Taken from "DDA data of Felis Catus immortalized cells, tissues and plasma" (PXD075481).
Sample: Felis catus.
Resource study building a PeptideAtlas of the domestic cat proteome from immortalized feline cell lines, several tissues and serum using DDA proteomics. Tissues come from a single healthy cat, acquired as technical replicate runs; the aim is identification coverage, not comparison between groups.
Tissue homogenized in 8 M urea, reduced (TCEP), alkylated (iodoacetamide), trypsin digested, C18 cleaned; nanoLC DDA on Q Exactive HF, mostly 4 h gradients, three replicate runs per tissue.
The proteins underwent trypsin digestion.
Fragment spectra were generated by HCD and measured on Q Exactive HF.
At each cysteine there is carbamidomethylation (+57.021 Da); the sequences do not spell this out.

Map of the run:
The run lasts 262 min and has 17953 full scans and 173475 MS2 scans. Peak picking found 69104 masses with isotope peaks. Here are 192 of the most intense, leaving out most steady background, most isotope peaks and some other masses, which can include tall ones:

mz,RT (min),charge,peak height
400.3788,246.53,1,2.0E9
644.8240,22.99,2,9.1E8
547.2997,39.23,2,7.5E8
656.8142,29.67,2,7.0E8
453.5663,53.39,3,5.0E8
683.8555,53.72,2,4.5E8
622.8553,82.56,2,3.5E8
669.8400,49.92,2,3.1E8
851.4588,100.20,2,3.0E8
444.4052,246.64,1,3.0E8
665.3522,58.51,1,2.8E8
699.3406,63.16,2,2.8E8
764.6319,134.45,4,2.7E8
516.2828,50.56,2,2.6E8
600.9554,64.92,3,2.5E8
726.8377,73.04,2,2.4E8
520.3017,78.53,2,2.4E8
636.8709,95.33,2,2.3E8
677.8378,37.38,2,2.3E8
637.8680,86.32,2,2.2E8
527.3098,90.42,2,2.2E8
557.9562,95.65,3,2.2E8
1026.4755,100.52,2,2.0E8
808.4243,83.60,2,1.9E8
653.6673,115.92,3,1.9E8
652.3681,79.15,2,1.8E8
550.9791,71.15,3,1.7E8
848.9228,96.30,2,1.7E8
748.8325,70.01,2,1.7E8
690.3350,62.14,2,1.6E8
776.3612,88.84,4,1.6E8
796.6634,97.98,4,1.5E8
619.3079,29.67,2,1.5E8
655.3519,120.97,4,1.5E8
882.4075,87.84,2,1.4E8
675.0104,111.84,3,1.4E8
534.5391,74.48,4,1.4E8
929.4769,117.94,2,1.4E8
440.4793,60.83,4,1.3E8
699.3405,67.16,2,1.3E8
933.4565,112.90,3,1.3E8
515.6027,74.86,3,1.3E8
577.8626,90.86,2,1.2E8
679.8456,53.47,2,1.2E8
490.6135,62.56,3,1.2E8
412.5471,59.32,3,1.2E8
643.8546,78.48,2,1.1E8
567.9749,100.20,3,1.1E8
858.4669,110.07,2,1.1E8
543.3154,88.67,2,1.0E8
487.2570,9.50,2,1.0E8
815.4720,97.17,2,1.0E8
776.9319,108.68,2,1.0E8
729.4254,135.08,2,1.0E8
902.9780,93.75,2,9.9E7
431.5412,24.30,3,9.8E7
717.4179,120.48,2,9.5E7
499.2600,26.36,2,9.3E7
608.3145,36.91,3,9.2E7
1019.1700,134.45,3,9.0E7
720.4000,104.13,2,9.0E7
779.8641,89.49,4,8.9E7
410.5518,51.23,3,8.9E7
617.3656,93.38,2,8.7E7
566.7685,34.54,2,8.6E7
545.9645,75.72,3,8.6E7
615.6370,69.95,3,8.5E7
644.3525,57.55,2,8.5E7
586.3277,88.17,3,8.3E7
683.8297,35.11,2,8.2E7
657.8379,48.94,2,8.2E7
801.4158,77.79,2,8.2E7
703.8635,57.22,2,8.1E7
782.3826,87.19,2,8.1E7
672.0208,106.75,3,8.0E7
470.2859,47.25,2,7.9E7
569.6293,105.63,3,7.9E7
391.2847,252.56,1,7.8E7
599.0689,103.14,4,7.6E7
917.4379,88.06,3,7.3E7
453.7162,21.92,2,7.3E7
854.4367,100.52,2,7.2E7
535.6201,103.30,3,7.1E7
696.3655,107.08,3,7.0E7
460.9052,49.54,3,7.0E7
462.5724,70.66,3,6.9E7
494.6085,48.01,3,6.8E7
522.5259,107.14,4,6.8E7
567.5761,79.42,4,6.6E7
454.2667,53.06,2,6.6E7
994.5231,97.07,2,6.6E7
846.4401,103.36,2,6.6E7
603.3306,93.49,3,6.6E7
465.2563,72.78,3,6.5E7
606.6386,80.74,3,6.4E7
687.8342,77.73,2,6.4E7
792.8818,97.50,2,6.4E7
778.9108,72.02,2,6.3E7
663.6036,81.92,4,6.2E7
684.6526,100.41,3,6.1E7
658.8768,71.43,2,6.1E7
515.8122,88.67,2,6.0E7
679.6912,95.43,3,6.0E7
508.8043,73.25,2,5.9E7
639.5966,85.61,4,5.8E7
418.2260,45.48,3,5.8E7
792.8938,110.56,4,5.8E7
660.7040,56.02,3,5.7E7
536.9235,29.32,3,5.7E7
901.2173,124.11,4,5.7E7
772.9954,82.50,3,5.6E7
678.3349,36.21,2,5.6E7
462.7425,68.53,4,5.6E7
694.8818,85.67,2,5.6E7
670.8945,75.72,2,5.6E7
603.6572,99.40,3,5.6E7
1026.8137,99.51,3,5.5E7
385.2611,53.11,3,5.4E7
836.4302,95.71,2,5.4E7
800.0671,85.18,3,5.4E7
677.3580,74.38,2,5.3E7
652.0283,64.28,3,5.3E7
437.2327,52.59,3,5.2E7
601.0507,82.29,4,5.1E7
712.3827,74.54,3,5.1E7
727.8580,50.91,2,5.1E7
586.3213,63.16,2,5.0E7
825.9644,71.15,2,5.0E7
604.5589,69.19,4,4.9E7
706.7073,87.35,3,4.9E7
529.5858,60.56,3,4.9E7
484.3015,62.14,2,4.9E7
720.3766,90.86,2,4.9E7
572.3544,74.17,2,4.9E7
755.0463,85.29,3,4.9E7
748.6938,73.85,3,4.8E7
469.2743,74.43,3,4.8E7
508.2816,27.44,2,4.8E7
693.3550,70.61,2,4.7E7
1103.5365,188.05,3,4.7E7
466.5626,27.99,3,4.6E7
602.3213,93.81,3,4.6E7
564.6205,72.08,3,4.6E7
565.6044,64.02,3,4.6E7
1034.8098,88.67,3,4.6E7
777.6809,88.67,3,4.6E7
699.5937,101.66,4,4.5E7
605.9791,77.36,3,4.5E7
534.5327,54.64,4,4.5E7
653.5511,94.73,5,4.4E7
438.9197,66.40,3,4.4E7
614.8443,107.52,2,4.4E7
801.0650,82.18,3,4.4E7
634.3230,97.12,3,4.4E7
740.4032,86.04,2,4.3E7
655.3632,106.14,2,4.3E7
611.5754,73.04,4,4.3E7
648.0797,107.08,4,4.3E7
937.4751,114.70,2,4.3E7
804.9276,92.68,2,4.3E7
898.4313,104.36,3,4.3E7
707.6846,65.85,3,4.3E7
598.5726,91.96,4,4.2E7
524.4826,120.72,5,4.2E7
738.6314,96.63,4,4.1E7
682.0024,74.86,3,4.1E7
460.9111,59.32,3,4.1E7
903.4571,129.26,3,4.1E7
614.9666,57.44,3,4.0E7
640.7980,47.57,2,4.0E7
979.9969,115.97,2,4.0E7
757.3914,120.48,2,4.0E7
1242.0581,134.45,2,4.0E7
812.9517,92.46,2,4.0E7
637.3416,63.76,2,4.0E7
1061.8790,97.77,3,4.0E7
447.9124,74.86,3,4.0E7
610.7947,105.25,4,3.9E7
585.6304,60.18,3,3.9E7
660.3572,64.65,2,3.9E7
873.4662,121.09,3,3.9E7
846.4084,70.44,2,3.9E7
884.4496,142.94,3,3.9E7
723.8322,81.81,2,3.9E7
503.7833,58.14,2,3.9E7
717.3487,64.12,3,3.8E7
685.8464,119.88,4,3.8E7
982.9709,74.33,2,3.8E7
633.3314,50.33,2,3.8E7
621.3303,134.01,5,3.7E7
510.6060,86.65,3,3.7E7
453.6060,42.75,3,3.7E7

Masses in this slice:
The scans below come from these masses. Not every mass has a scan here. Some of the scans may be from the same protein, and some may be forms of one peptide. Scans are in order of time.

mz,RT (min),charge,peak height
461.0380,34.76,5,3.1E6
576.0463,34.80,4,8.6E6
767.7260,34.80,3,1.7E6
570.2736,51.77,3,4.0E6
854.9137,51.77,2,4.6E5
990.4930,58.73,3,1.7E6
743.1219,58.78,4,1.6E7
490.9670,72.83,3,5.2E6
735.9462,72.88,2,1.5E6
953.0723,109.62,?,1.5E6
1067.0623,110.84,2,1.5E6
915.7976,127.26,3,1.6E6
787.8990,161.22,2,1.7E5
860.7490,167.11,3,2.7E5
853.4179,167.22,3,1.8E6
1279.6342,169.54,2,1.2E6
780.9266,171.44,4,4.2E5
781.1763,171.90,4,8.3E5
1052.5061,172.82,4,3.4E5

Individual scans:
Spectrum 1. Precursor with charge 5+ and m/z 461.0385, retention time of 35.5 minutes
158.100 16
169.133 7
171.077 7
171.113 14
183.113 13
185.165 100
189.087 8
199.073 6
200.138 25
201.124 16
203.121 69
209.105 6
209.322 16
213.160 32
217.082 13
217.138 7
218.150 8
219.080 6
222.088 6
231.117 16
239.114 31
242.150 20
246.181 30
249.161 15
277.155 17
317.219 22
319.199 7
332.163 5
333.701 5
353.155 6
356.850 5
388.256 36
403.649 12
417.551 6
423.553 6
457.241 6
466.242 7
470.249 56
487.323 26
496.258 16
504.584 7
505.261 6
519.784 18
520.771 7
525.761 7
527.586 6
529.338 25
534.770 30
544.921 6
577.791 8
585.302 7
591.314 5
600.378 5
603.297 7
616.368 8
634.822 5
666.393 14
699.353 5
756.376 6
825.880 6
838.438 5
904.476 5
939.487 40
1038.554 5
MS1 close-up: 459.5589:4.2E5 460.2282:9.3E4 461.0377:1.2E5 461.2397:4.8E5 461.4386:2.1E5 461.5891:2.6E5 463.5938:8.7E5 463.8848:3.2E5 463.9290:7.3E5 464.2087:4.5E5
Rank 1: THNLHIQSHISENSSEVAAVK
How sure: very strong, 99%
Protein: Guanine deaminase (GDA, A0ABI7ZYE6)
Assigned peaks:
239.114,b2
242.150,internal VAA
246.181,y2
317.219,y3
353.155,b3
356.850,b9+++
388.256,y4
423.553,b11+++
457.241,b8-H2O++
466.242,b4
487.323,y5
504.584,b13+++
525.761,b9-H2O++
534.770,b9++
591.314,b10++
603.297,b5
616.368,y6
634.822,b11++
699.353,b12++
756.376,b13++
904.476,y9
Probable co-eluting peptide: VIMVTGDHPITAK, charge 3, m/z 461.25; its peaks: b2 213.160, y2 218.150, y3 319.199, y5 529.338, y6 666.393, y8 838.438, y9 939.487, y10 1038.554

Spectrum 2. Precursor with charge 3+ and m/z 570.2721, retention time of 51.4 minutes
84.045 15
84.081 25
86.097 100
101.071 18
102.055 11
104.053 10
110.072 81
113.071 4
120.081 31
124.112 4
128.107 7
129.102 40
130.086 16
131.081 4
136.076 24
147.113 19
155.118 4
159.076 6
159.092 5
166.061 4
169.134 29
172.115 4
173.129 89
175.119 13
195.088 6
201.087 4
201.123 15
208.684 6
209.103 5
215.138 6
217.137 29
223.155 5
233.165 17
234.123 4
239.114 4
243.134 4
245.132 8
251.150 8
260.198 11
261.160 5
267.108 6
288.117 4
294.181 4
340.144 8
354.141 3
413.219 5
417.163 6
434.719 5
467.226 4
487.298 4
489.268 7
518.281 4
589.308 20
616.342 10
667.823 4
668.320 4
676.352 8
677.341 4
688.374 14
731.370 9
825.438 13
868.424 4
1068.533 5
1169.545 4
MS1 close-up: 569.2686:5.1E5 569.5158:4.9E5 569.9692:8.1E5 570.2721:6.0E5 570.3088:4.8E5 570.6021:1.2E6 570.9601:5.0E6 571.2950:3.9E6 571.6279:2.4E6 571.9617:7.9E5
Rank 1: TVMAHGCYLSAEELK
How sure: very strong, 99%
Protein: Guanine deaminase (GDA, A0ABI7ZYE6)
Assigned peaks:
84.045,imm E-H2O
84.081,imm K-NH3
86.097,imm L/I
102.055,imm E
104.053,imm M
110.072,imm H
129.102,y1-H2O
130.086,y1-NH3
131.081,internal SA-CO
136.076,imm Y
147.113,y1
159.076,internal SA
173.129,a2
195.088,internal HG
201.087,internal AE
201.123,b2
209.103,internal AH
215.138,internal EL-CO
243.134,internal EL
260.198,y2
288.117,internal SAE
340.144,internal MAH
417.163,internal SAEE
518.281,y4
676.352,y6
1169.545,y10

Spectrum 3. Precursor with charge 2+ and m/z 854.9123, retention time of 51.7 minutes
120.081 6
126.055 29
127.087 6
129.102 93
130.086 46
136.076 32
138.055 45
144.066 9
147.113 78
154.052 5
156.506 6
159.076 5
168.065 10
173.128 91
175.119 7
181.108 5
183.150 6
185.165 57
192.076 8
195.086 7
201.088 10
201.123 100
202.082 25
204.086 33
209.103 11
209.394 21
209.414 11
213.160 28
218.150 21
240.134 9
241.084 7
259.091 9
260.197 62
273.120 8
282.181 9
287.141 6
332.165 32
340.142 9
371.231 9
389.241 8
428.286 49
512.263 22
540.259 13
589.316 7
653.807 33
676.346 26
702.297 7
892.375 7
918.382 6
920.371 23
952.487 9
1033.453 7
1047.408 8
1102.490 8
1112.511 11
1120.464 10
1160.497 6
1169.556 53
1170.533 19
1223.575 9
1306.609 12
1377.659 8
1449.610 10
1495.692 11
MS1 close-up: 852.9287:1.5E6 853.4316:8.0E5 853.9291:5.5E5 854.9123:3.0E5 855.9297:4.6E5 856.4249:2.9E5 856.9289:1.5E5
The same neutral mass as scan 2, in a different charge state and at about the same time. Recurring here: that scan's b2, y1, y2, y6 and y10.
Rank 1: TVMAHGCYLSAEELK
How sure: very strong, 99%
Protein: Guanine deaminase (GDA, A0ABI7ZYE6)
Assigned peaks:
129.102,y1-H2O
130.086,y1-NH3
136.076,imm Y
147.113,y1
159.076,internal SA
173.128,a2
181.108,internal AH-CO
195.086,internal HG
201.088,internal AE
201.123,b2
209.103,internal AH
259.091,internal EE
260.197,y2
332.165,b3
340.142,internal MAH
371.231,y3-H2O
389.241,y3
512.263,a5
540.259,b5
589.316,y5
653.807,y11++
676.346,y6
892.375,a8
920.371,b8
952.487,y8
1033.453,b9
1102.490,b10-H2O
1112.511,y9
1169.556,y10
1306.609,y11
1377.659,y12
1449.610,b13

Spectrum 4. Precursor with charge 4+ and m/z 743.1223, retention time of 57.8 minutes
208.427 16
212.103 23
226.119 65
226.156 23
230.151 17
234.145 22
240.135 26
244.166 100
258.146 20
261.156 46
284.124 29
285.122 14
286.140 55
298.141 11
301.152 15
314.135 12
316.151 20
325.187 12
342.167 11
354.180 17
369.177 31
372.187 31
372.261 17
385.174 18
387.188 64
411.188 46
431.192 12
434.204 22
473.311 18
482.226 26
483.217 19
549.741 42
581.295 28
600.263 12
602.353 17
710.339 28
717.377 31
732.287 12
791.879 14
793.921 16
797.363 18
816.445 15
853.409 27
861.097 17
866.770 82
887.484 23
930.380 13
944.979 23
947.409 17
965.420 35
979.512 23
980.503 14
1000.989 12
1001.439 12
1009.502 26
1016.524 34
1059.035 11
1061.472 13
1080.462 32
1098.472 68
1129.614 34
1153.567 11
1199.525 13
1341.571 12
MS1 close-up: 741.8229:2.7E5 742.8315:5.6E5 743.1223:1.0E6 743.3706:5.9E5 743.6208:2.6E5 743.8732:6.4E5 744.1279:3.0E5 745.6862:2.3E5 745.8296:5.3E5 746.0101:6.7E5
Rank 1: ATAQPPTDAVESSQAEEKIEAVDETKPK
How sure: very strong, 99%
Protein: Neuromodulin (GAP43, Q6S9D9)
Assigned peaks:
226.119,b3-H2O
226.156,y2-H2O
244.166,y2
286.140,internal DAV
298.141,internal VES-H2O
301.152,internal TAQ
314.135,internal PTD
316.151,internal VES
354.180,b4-H2O
369.177,internal EEK-H2O
372.187,b4
372.261,y3
385.174,internal PTDA
387.188,internal EEK
411.188,internal PPTD
473.311,y4
482.226,internal PPTDA
581.295,internal PPTDAV
602.353,y5
717.377,y6
793.921,y14++
816.445,y7
853.409,b9
866.770,y24+++
887.484,y8
944.979,y17++
1000.989,y18-NH3++
1009.502,y18++
1016.524,y9
1059.035,y19++
1129.614,y10

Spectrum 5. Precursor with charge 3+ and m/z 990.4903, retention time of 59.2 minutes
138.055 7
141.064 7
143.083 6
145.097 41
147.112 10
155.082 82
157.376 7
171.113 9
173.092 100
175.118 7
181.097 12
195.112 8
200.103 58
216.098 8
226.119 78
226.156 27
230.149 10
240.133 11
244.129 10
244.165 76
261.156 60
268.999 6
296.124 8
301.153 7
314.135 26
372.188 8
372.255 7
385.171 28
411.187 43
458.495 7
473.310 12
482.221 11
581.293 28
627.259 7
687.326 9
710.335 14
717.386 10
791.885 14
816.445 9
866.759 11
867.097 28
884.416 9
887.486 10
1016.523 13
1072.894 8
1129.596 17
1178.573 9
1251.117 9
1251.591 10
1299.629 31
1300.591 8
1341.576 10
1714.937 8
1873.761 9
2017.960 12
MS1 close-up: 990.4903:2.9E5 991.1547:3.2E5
Same neutral mass as scan 4, at another charge. Shared peaks include that scan's y2, y3, y4, y6, y7, y8, y9 and y10.
Rank 1: ATAQPPTDAVESSQAEEKIEAVDETKPK
How sure: very strong, 99%
Protein: Neuromodulin (GAP43, Q6S9D9)
Assigned peaks:
145.097,a2
147.112,y1
155.082,b2-H2O
171.113,internal AV
173.092,b2
195.112,internal PP
200.103,internal AQ
216.098,internal SQ
226.119,b3-H2O
226.156,y2-H2O
230.149,internal TK
244.129,b3
244.165,y2
296.124,internal PTD-H2O
301.153,internal TAQ
314.135,internal PTD
372.188,b4
372.255,y3
385.171,internal PTDA
411.187,internal PPTD
473.310,y4
482.221,internal PPTDA
581.293,internal PPTDAV
717.386,y6
816.445,y7
887.486,y8
1016.523,y9
1129.596,y10
1251.117,y23++
1299.629,b25++
2017.960,y18

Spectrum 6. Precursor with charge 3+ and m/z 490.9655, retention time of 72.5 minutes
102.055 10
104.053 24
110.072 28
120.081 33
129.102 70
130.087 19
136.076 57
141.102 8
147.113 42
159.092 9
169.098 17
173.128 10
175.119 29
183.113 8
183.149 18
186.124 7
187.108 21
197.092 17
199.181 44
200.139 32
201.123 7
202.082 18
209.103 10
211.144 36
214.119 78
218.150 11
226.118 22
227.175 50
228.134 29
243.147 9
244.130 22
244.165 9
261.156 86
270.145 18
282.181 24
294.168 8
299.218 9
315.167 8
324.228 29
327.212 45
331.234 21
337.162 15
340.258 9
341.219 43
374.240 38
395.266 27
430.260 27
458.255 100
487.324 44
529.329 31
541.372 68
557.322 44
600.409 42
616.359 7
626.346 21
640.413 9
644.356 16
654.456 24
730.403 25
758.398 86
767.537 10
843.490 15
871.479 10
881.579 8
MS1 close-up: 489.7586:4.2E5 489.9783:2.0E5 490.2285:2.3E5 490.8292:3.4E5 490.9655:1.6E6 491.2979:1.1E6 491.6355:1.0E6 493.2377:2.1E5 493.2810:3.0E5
Rank 1: RAVMVSNILLINK
How sure: very strong, 99%
Protein: Guanine deaminase (GDA, A0ABI7ZYE6)
Assigned peaks:
104.053,imm M
129.102,y1-H2O
130.087,y1-NH3
147.113,y1
243.147,y2-H2O
244.130,y2-NH3
244.165,y4++
261.156,y2
299.218,a3
315.167,internal SNI
327.212,b3
340.258,internal ILL
341.219,internal NIL
374.240,y3
430.260,a4
458.255,b4
487.324,y4
529.329,a5
557.322,b5
600.409,y5
616.359,a6
626.346,b6-H2O
644.356,b6
730.403,a7
758.398,b7
843.490,a8
871.479,b8

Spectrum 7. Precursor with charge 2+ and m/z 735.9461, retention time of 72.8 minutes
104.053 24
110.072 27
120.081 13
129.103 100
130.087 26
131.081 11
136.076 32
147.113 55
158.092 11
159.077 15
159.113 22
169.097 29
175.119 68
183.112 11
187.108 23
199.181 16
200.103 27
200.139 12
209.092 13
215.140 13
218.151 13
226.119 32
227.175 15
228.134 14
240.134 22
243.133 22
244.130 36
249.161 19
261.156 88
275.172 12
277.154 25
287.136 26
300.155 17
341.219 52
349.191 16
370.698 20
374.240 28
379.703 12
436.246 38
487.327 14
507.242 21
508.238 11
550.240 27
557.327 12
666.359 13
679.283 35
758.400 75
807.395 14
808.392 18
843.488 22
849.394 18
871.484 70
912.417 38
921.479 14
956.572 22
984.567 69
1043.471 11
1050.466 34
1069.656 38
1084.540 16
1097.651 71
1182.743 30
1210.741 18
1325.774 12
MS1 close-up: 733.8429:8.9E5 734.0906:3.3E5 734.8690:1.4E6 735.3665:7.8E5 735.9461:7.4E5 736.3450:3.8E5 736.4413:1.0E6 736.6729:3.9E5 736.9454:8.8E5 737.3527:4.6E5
Same neutral mass as scan 6, at another charge and at about the same time. The peaks in common include that scan's b5, b7, b8, y1, y2, y3 and y4.
Rank 1: RAVMVSNILLINK
How sure: very strong, 99%
Protein: Guanine deaminase (GDA, A0ABI7ZYE6)
Assigned peaks:
104.053,imm M
129.103,y1-H2O
130.087,y1-NH3
147.113,y1
244.130,y2-NH3
261.156,y2
341.219,internal NIL
370.698,b7-H2O++
374.240,y3
379.703,b7++
436.246,b8++
487.327,y4
557.327,b5
758.400,b7
843.488,a8
871.484,b8
956.572,a9
984.567,b9
1069.656,a10
1097.651,b10
1182.743,a11
1210.741,b11
Probable co-eluting peptide: TAIHTAAMDMLGGSGIESQCR, charge 3, m/z 736.01; its peaks: y1 175.119, y4 550.240, b7 666.359, y5 679.283, y7 849.394, b10 1043.471, y10 1050.466

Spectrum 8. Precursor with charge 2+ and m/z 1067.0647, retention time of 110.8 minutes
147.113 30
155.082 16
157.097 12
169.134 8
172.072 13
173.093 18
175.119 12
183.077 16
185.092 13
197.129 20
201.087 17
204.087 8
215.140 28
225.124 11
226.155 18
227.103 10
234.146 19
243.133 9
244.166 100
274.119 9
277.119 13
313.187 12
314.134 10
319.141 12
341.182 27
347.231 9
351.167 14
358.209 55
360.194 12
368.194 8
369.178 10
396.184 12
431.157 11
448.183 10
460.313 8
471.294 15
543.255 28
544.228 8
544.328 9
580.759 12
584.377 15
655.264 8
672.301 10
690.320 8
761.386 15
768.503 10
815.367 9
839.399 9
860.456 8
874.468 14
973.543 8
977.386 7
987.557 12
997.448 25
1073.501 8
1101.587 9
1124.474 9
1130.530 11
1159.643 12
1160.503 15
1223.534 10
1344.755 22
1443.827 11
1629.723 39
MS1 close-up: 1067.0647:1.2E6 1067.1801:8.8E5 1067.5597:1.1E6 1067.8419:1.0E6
Rank 1: EIGNFEVGKEFDALLINPK
How sure: very strong, 99%
Protein: Guanine deaminase (GDA, A0ABI7ZYE6)
Assigned peaks:
147.113,y1
157.097,internal VG
172.072,internal GN
215.140,a2
225.124,b2-H2O
226.155,y2-H2O
243.133,b2
244.166,y2
277.119,internal FE
319.141,internal GNF
341.182,y3-NH3
358.209,y3
396.184,b4-H2O
448.183,internal GNFE
471.294,y4
543.255,b5-H2O
584.377,y5
672.301,b6-H2O
690.320,b6
768.503,y7
1159.643,y10
1344.755,y12
1443.827,y13

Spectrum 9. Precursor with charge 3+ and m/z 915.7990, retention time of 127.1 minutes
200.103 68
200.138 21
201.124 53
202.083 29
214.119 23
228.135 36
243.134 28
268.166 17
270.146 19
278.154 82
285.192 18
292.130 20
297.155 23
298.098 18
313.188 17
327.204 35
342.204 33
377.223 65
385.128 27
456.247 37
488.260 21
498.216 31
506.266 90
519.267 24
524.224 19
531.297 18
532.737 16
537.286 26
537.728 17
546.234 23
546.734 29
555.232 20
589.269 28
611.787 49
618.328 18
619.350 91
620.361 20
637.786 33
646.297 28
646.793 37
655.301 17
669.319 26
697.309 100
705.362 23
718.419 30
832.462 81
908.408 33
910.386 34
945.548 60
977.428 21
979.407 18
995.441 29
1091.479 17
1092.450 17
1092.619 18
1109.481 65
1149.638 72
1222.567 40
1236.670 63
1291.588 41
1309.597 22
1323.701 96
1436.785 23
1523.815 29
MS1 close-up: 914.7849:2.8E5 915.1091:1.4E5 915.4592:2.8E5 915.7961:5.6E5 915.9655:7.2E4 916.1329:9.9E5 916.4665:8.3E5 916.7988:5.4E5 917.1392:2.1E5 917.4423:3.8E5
Rank 1: GAALSHCPNSNLSLSSGFLNVLEVMK
How sure: very strong, 99%
Protein: Guanine deaminase (GDA, A0ABI7ZYE6)
Assigned peaks:
200.103,b3
200.138,internal NL-CO
201.124,internal LS
202.083,internal NS
214.119,internal NV
228.135,internal NL
243.134,internal LE
278.154,y2
285.192,a4
292.130,internal SGF
298.098,internal HC
313.188,b4
327.204,internal LNV
342.204,internal VLE
377.223,y3
385.128,internal SHC
456.247,internal NVLE
488.260,y4-H2O
498.216,internal LSHC
506.266,y4
519.267,b6-H2O
546.234,b11-H2O++
546.734,b11-NH3++
611.787,b12++
619.350,y5
646.297,b13-H2O++
646.793,b13-NH3++
655.301,b13++
669.319,a7
697.309,b7
718.419,y6
832.462,y7
908.408,b9
945.548,y8
977.428,b10-H2O
995.441,b10
1091.479,b11-H2O
1092.450,b11-NH3
1092.619,y9
1109.481,b11
1149.638,y10
1222.567,b12
1236.670,y11
1291.588,b13-H2O
1309.597,b13
1323.701,y12
1436.785,y13
1523.815,y14

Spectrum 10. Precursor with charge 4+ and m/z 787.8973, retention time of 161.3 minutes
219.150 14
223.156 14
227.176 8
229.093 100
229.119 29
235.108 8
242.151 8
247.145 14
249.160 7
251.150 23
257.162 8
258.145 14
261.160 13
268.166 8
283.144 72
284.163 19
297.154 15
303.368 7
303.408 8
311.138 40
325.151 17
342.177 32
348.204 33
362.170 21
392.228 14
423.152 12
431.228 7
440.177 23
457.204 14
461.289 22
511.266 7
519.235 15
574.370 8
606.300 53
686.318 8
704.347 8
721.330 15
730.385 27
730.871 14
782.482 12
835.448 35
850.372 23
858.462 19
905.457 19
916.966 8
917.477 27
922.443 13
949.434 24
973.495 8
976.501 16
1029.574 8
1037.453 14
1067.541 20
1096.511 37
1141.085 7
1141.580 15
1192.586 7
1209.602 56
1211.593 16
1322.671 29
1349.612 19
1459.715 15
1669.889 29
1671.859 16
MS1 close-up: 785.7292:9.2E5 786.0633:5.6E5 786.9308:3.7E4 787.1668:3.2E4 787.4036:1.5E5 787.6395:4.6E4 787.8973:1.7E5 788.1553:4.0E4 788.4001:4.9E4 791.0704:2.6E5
Rank 1: NNIDVFYFSTLYPLHILFVEDGKMDR via the M+2 peak
How sure: very strong, 99%
Protein: a variant or close relative of AP complex subunit beta (AP2B1, A0ABI7YT77)
Assigned peaks:
219.150,internal VF-CO
223.156,internal LH-CO
227.176,internal IL
229.093,b2
229.119,internal ID
235.108,internal FS
247.145,internal VF
251.150,internal LH
261.160,internal LF
283.144,internal FY-CO
311.138,internal FY
325.151,b3-NH3
342.177,b3
348.204,internal PLH
362.170,internal DVF
440.177,b4-NH3
457.204,b4
461.289,internal PLHI
511.266,internal YPLH
574.370,internal PLHIL
606.300,y5
686.318,b6-NH3
721.330,y6
730.385,y12++
835.448,y14++
850.372,y7
916.966,y15++
949.434,y8
973.495,y16++
1067.541,y18++
1096.511,y9
1141.085,y19++
1141.580,y19++ isotope
1192.586,y10-NH3
1209.602,y10
1322.671,y11
1459.715,y12
1669.889,y14

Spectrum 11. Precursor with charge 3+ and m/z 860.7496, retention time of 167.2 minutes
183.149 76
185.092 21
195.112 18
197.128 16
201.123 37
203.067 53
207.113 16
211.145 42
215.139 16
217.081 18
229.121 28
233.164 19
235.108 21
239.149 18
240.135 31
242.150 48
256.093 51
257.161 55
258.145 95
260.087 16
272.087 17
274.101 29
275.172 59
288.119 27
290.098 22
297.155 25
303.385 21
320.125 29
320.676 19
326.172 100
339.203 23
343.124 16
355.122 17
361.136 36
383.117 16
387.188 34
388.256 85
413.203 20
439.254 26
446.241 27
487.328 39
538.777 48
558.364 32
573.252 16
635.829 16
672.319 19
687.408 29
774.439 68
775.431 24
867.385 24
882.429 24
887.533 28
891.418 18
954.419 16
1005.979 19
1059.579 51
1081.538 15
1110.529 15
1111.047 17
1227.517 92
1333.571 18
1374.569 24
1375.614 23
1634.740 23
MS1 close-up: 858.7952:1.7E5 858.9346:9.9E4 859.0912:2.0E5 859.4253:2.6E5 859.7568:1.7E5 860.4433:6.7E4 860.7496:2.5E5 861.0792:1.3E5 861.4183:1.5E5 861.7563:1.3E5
Rank 1: ASDSPIDLFSGDFFGDLSEAVIQK + a sodium ion in place of a proton (+21.982 Da) (site open)
How sure: strong, 90%
Protein: Guanine deaminase (GDA, A0ABI7ZYE6)
Assigned peaks:
256.093,b3-H2O
257.161,y2-H2O
258.145,y2-NH3
272.087,internal SDS-H2O
274.101,b3
275.172,y2
288.119,internal SEA
290.098,internal SDS
320.125,internal FGD
326.172,internal PID
343.124,b4-H2O
361.136,b4
387.188,internal SEAV
388.256,y3
413.203,internal DSPI
439.254,internal PIDL
487.328,y4
558.364,y5
687.408,y6
774.439,y7
882.429,y16-H2O++
887.533,y8
891.418,y16++
1059.579,y10
1110.529,y20++
1227.517,b12
1374.569,b13
1634.740,y15

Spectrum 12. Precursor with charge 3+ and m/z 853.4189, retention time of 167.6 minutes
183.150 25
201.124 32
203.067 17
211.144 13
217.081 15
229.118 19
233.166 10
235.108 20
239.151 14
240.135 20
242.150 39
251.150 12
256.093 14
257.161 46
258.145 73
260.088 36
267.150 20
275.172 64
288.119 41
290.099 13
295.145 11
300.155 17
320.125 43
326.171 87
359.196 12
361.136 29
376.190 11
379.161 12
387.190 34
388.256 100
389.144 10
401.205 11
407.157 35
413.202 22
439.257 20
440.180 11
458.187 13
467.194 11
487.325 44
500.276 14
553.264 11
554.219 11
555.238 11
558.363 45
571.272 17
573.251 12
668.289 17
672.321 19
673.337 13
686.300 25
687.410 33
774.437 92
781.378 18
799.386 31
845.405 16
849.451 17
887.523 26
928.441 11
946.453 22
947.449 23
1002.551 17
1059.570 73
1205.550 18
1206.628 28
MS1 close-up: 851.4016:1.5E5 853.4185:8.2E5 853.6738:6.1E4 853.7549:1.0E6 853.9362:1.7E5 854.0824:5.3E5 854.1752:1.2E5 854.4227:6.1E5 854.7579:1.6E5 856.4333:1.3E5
Relative to scan 11, the neutral mass is about 21.99 Da lighter. The peaks in common include that scan's y2, y3, y4, y5, y6, y7, y8 and y10.
Rank 1: ASDSPIDLFSGDFFGDLSEAVIQK
How sure: very strong, 99%
Protein: Guanine deaminase (GDA, A0ABI7ZYE6)
Assigned peaks:
183.150,internal PI-CO
201.124,internal LS
203.067,internal SD
211.144,internal PI
217.081,internal SE
229.118,internal ID
235.108,internal FS
242.150,internal IQ
256.093,b3-H2O
257.161,y2-H2O
258.145,y2-NH3
260.088,internal SGD
267.150,internal FF-CO
275.172,y2
288.119,internal SEA
290.099,internal SDS
295.145,internal FF
300.155,internal EAV
320.125,internal GDF
326.171,internal PID
361.136,b4
376.190,internal DLF
387.190,internal SEAV
388.256,y3
401.205,internal LSEA
407.157,internal FSGD
413.202,internal DSPI
439.257,internal PIDL
440.180,b5-H2O
458.187,b5
467.194,internal GDFF
487.325,y4
553.264,b6-H2O
558.363,y5
571.272,b6
668.289,b7-H2O
686.300,b7
687.410,y6
774.437,y7
781.378,b8-H2O
799.386,b8
887.523,y8
928.441,b9-H2O
946.453,b9
947.449,b9 isotope
1002.551,y9
1059.570,y10
1206.628,y11

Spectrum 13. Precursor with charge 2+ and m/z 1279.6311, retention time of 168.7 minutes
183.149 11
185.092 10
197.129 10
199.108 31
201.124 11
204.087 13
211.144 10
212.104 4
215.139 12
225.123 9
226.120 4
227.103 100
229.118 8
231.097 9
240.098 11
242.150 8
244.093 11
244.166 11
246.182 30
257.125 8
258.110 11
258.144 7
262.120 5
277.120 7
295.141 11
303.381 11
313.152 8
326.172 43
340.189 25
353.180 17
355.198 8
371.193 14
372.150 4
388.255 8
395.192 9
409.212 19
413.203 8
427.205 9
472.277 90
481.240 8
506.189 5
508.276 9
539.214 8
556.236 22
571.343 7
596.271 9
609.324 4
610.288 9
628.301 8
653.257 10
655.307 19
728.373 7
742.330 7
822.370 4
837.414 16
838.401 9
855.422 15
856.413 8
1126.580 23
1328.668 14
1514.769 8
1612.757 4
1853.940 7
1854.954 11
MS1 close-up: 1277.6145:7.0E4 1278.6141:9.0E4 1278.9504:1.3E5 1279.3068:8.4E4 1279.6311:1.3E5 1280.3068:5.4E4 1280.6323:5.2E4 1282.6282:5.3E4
Rank 1: ASDSPIDLFSGDFFGDLSEAVIQK
How sure: weak, 60%
Other possibilities: EPRCLKPDGHREAECLSFEVK via the M+1 peak (very weak, 10%); another sequence or form (very weak, 30%)
Another sequence also explains some of the peaks.
Protein: Guanine deaminase (GDA, A0ABI7ZYE6), if the peptide is right
Assigned peaks (first sequence):
258.144,y2-NH3
388.255,y3
1612.757,y15
1854.954,y17-H2O
Probable co-eluting peptide: ELQQENIINFFEDNFVPEISVTTPSQNEVPEVK, charge 3, m/z 1278.61; its peaks: y2 246.182, b3 371.193, y4 472.277, y5 571.343, b7 855.422, y10 1126.580, y12 1328.668, y14 1514.769, y17 1853.940

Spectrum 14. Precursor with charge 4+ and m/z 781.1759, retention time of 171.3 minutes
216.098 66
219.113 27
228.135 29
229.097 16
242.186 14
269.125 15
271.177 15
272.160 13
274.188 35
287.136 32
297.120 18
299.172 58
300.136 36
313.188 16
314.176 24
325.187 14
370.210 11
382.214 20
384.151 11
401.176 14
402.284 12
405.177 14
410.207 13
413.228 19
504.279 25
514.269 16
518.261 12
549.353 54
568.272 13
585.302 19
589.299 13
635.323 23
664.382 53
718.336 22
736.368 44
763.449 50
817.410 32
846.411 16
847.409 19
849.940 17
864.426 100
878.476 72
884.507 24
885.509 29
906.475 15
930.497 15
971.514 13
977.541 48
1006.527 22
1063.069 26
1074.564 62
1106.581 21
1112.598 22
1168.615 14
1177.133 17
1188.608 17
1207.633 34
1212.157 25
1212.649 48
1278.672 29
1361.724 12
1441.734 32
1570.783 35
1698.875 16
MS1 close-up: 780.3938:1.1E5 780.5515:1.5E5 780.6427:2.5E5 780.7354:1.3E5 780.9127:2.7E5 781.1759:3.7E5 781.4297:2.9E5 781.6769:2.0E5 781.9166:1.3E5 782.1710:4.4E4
Rank 1: LASQANIAQVLAELKEYATEVDVDFVRK via the M+1 peak
How sure: weak, 45%
Other possibilities: LASQANIAQ[Deamidated]VLAELKEYATEVDVDFVRK (weak, 40%)
Deamidation and a 13C precursor both add about 1 Da.
Protein: AP complex subunit beta (AP2B1, A0ABI7YT77)
Assigned peaks (first sequence):
269.125,internal ASQ-H2O
272.160,b3
287.136,internal ASQ
299.172,internal ANI
313.188,internal IAQ
370.210,internal ANIA
382.214,b4-H2O
401.176,internal SQAN
402.284,y3
549.353,y4
568.272,b6-NH3
585.302,b6
664.382,y5
763.449,y6
849.940,y14++
878.476,y7
906.475,y15++
977.541,y8
1006.527,y17++
1063.069,y18++
1106.581,y9
1112.598,y19++
1207.633,y10
1212.157,y21++
1212.649,y21++ isotope
1278.672,y11
1441.734,y12
1570.783,y13
1698.875,y14

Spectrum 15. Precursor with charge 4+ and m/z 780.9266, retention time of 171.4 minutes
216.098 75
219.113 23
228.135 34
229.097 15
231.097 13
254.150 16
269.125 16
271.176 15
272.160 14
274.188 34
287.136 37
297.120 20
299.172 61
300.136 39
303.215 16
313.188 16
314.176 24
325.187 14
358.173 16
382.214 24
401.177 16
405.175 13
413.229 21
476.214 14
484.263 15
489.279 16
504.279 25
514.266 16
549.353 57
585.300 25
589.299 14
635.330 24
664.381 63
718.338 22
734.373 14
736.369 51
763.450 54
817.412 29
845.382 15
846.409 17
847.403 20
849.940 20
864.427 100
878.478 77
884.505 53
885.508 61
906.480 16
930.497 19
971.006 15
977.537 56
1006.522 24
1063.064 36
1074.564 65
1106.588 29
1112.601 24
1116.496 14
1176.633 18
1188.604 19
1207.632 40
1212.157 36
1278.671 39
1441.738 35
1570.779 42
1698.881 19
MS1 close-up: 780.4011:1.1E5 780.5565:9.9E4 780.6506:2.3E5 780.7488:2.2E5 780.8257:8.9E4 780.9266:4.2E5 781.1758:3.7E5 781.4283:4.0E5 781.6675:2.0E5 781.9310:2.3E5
Rank 1: LASQANIAQVLAELKEYATEVDVDFVRK
How sure: very strong, 99%
Protein: AP complex subunit beta (AP2B1, A0ABI7YT77)
Assigned peaks:
216.098,internal SQ
228.135,internal NI
231.097,internal TE
254.150,b3-H2O
269.125,internal ASQ-H2O
272.160,b3
287.136,internal ASQ
299.172,internal ANI
303.215,y2
313.188,internal IAQ
358.173,internal ASQA
382.214,b4-H2O
401.177,internal SQAN
489.279,y8++
549.353,y4
585.300,b6
664.381,y5
763.450,y6
849.940,y14++
878.478,y7
906.480,y15++
971.006,y16++
977.537,y8
1006.522,y17++
1063.064,y18++
1106.588,y9
1112.601,y19++
1176.633,y20++
1207.632,y10
1212.157,y21++
1278.671,y11
1441.738,y12
1570.779,y13
1698.881,y14

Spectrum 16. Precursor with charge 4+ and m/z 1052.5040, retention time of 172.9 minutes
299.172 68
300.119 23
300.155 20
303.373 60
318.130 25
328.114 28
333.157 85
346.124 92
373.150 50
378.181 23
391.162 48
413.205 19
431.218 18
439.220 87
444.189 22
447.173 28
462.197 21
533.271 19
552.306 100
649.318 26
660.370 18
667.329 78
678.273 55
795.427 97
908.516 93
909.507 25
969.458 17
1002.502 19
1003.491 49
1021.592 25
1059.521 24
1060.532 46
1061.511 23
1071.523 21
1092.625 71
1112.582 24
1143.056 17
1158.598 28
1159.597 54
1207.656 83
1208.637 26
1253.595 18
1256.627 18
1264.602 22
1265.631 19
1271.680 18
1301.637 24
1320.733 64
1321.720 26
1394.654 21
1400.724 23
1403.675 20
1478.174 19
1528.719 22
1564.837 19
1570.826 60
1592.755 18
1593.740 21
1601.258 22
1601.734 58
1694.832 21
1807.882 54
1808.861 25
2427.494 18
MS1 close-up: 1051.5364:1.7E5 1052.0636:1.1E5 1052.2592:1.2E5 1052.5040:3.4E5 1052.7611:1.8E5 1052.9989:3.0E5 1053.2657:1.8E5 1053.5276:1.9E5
Rank 1: LTSEEFNAIFTFYDKDGSGYIDENELDALLKDLYEK via the M+1 peak
How sure: moderate, 75%
Other possibilities: LTSEEFN[Deamidated]AIFTFYDKDGSGYIDENELDALLKDLYEK (very weak, 15%)
Deamidation and a 13C precursor both add about 1 Da.
Protein: Calretinin (CALB2, A0ABI7W8M9)
Assigned peaks (first sequence):
299.172,internal NAI
300.119,internal TSE-H2O
300.155,internal LDA
318.130,internal TSE
328.114,internal SEE-H2O
333.157,internal FNA
346.124,internal SEE
373.150,internal EFN-H2O
391.162,internal EFN
413.205,b4-H2O
431.218,b4
439.220,y3
447.173,internal TSEE
462.197,internal EFNA
552.306,y4
649.318,y5-H2O
667.329,y5
795.427,y6
908.516,y7
1021.592,y8
1092.625,y9
1143.056,y20++
1207.656,y10
1253.595,b11
1264.602,y22++
1320.733,y11
1394.654,y24-H2O++
1403.675,y24++
1592.755,y27-NH3++
1601.258,y27++
1807.882,y15

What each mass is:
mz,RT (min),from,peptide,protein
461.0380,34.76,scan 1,THNLHIQSHISENSSEVAAVK,GDA
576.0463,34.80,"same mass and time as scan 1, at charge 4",THNLHIQSHISENSSEVAAVK,GDA
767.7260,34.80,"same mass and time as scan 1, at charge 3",THNLHIQSHISENSSEVAAVK,GDA
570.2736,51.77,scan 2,TVMAHGCYLSAEELK,GDA
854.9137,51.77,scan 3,TVMAHGCYLSAEELK,GDA
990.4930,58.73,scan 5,ATAQPPTDAVESSQAEEKIEAVDETKPK,GAP43
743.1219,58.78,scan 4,ATAQPPTDAVESSQAEEKIEAVDETKPK,GAP43
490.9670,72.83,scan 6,RAVMVSNILLINK,GDA
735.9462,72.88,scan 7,RAVMVSNILLINK,GDA
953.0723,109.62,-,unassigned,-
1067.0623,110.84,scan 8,EIGNFEVGKEFDALLINPK,GDA
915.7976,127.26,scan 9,GAALSHCPNSNLSLSSGFLNVLEVMK,GDA
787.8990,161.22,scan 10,NNIDVFYFSTLYPLHILFVEDGKMDR via the M+2 peak,a variant or close relative of AP2B1
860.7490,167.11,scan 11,"ASDSPIDLFSGDFFGDLSEAVIQK and a sodium ion in place of a proton (+21.982 Da), position not fixed by the fragments",GDA
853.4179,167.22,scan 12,ASDSPIDLFSGDFFGDLSEAVIQK,GDA
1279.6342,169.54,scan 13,ASDSPIDLFSGDFFGDLSEAVIQK (uncertain),"GDA, if the peptide is right"
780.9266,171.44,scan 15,LASQANIAQVLAELKEYATEVDVDFVRK,AP2B1
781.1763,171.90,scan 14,LASQANIAQVLAELKEYATEVDVDFVRK via the M+1 peak (uncertain),AP2B1
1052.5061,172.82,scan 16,LTSEEFNAIFTFYDKDGSGYIDENELDALLKDLYEK via the M+1 peak (uncertain),CALB2

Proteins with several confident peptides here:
- Scans 1, 2, 3, 6, 7, 8, 9, 11 and 12: 6 peptides of Guanine deaminase (GDA, A0ABI7ZYE6). These scans cover residues 232-252, 275-289, 295-320, 345-357 and 385-427 of its 454 residues. Scan 13 may belong here too.
- Scans 10, 14 and 15: 2 peptides of AP complex subunit beta (AP2B1, A0ABI7YT77) or of its close relatives.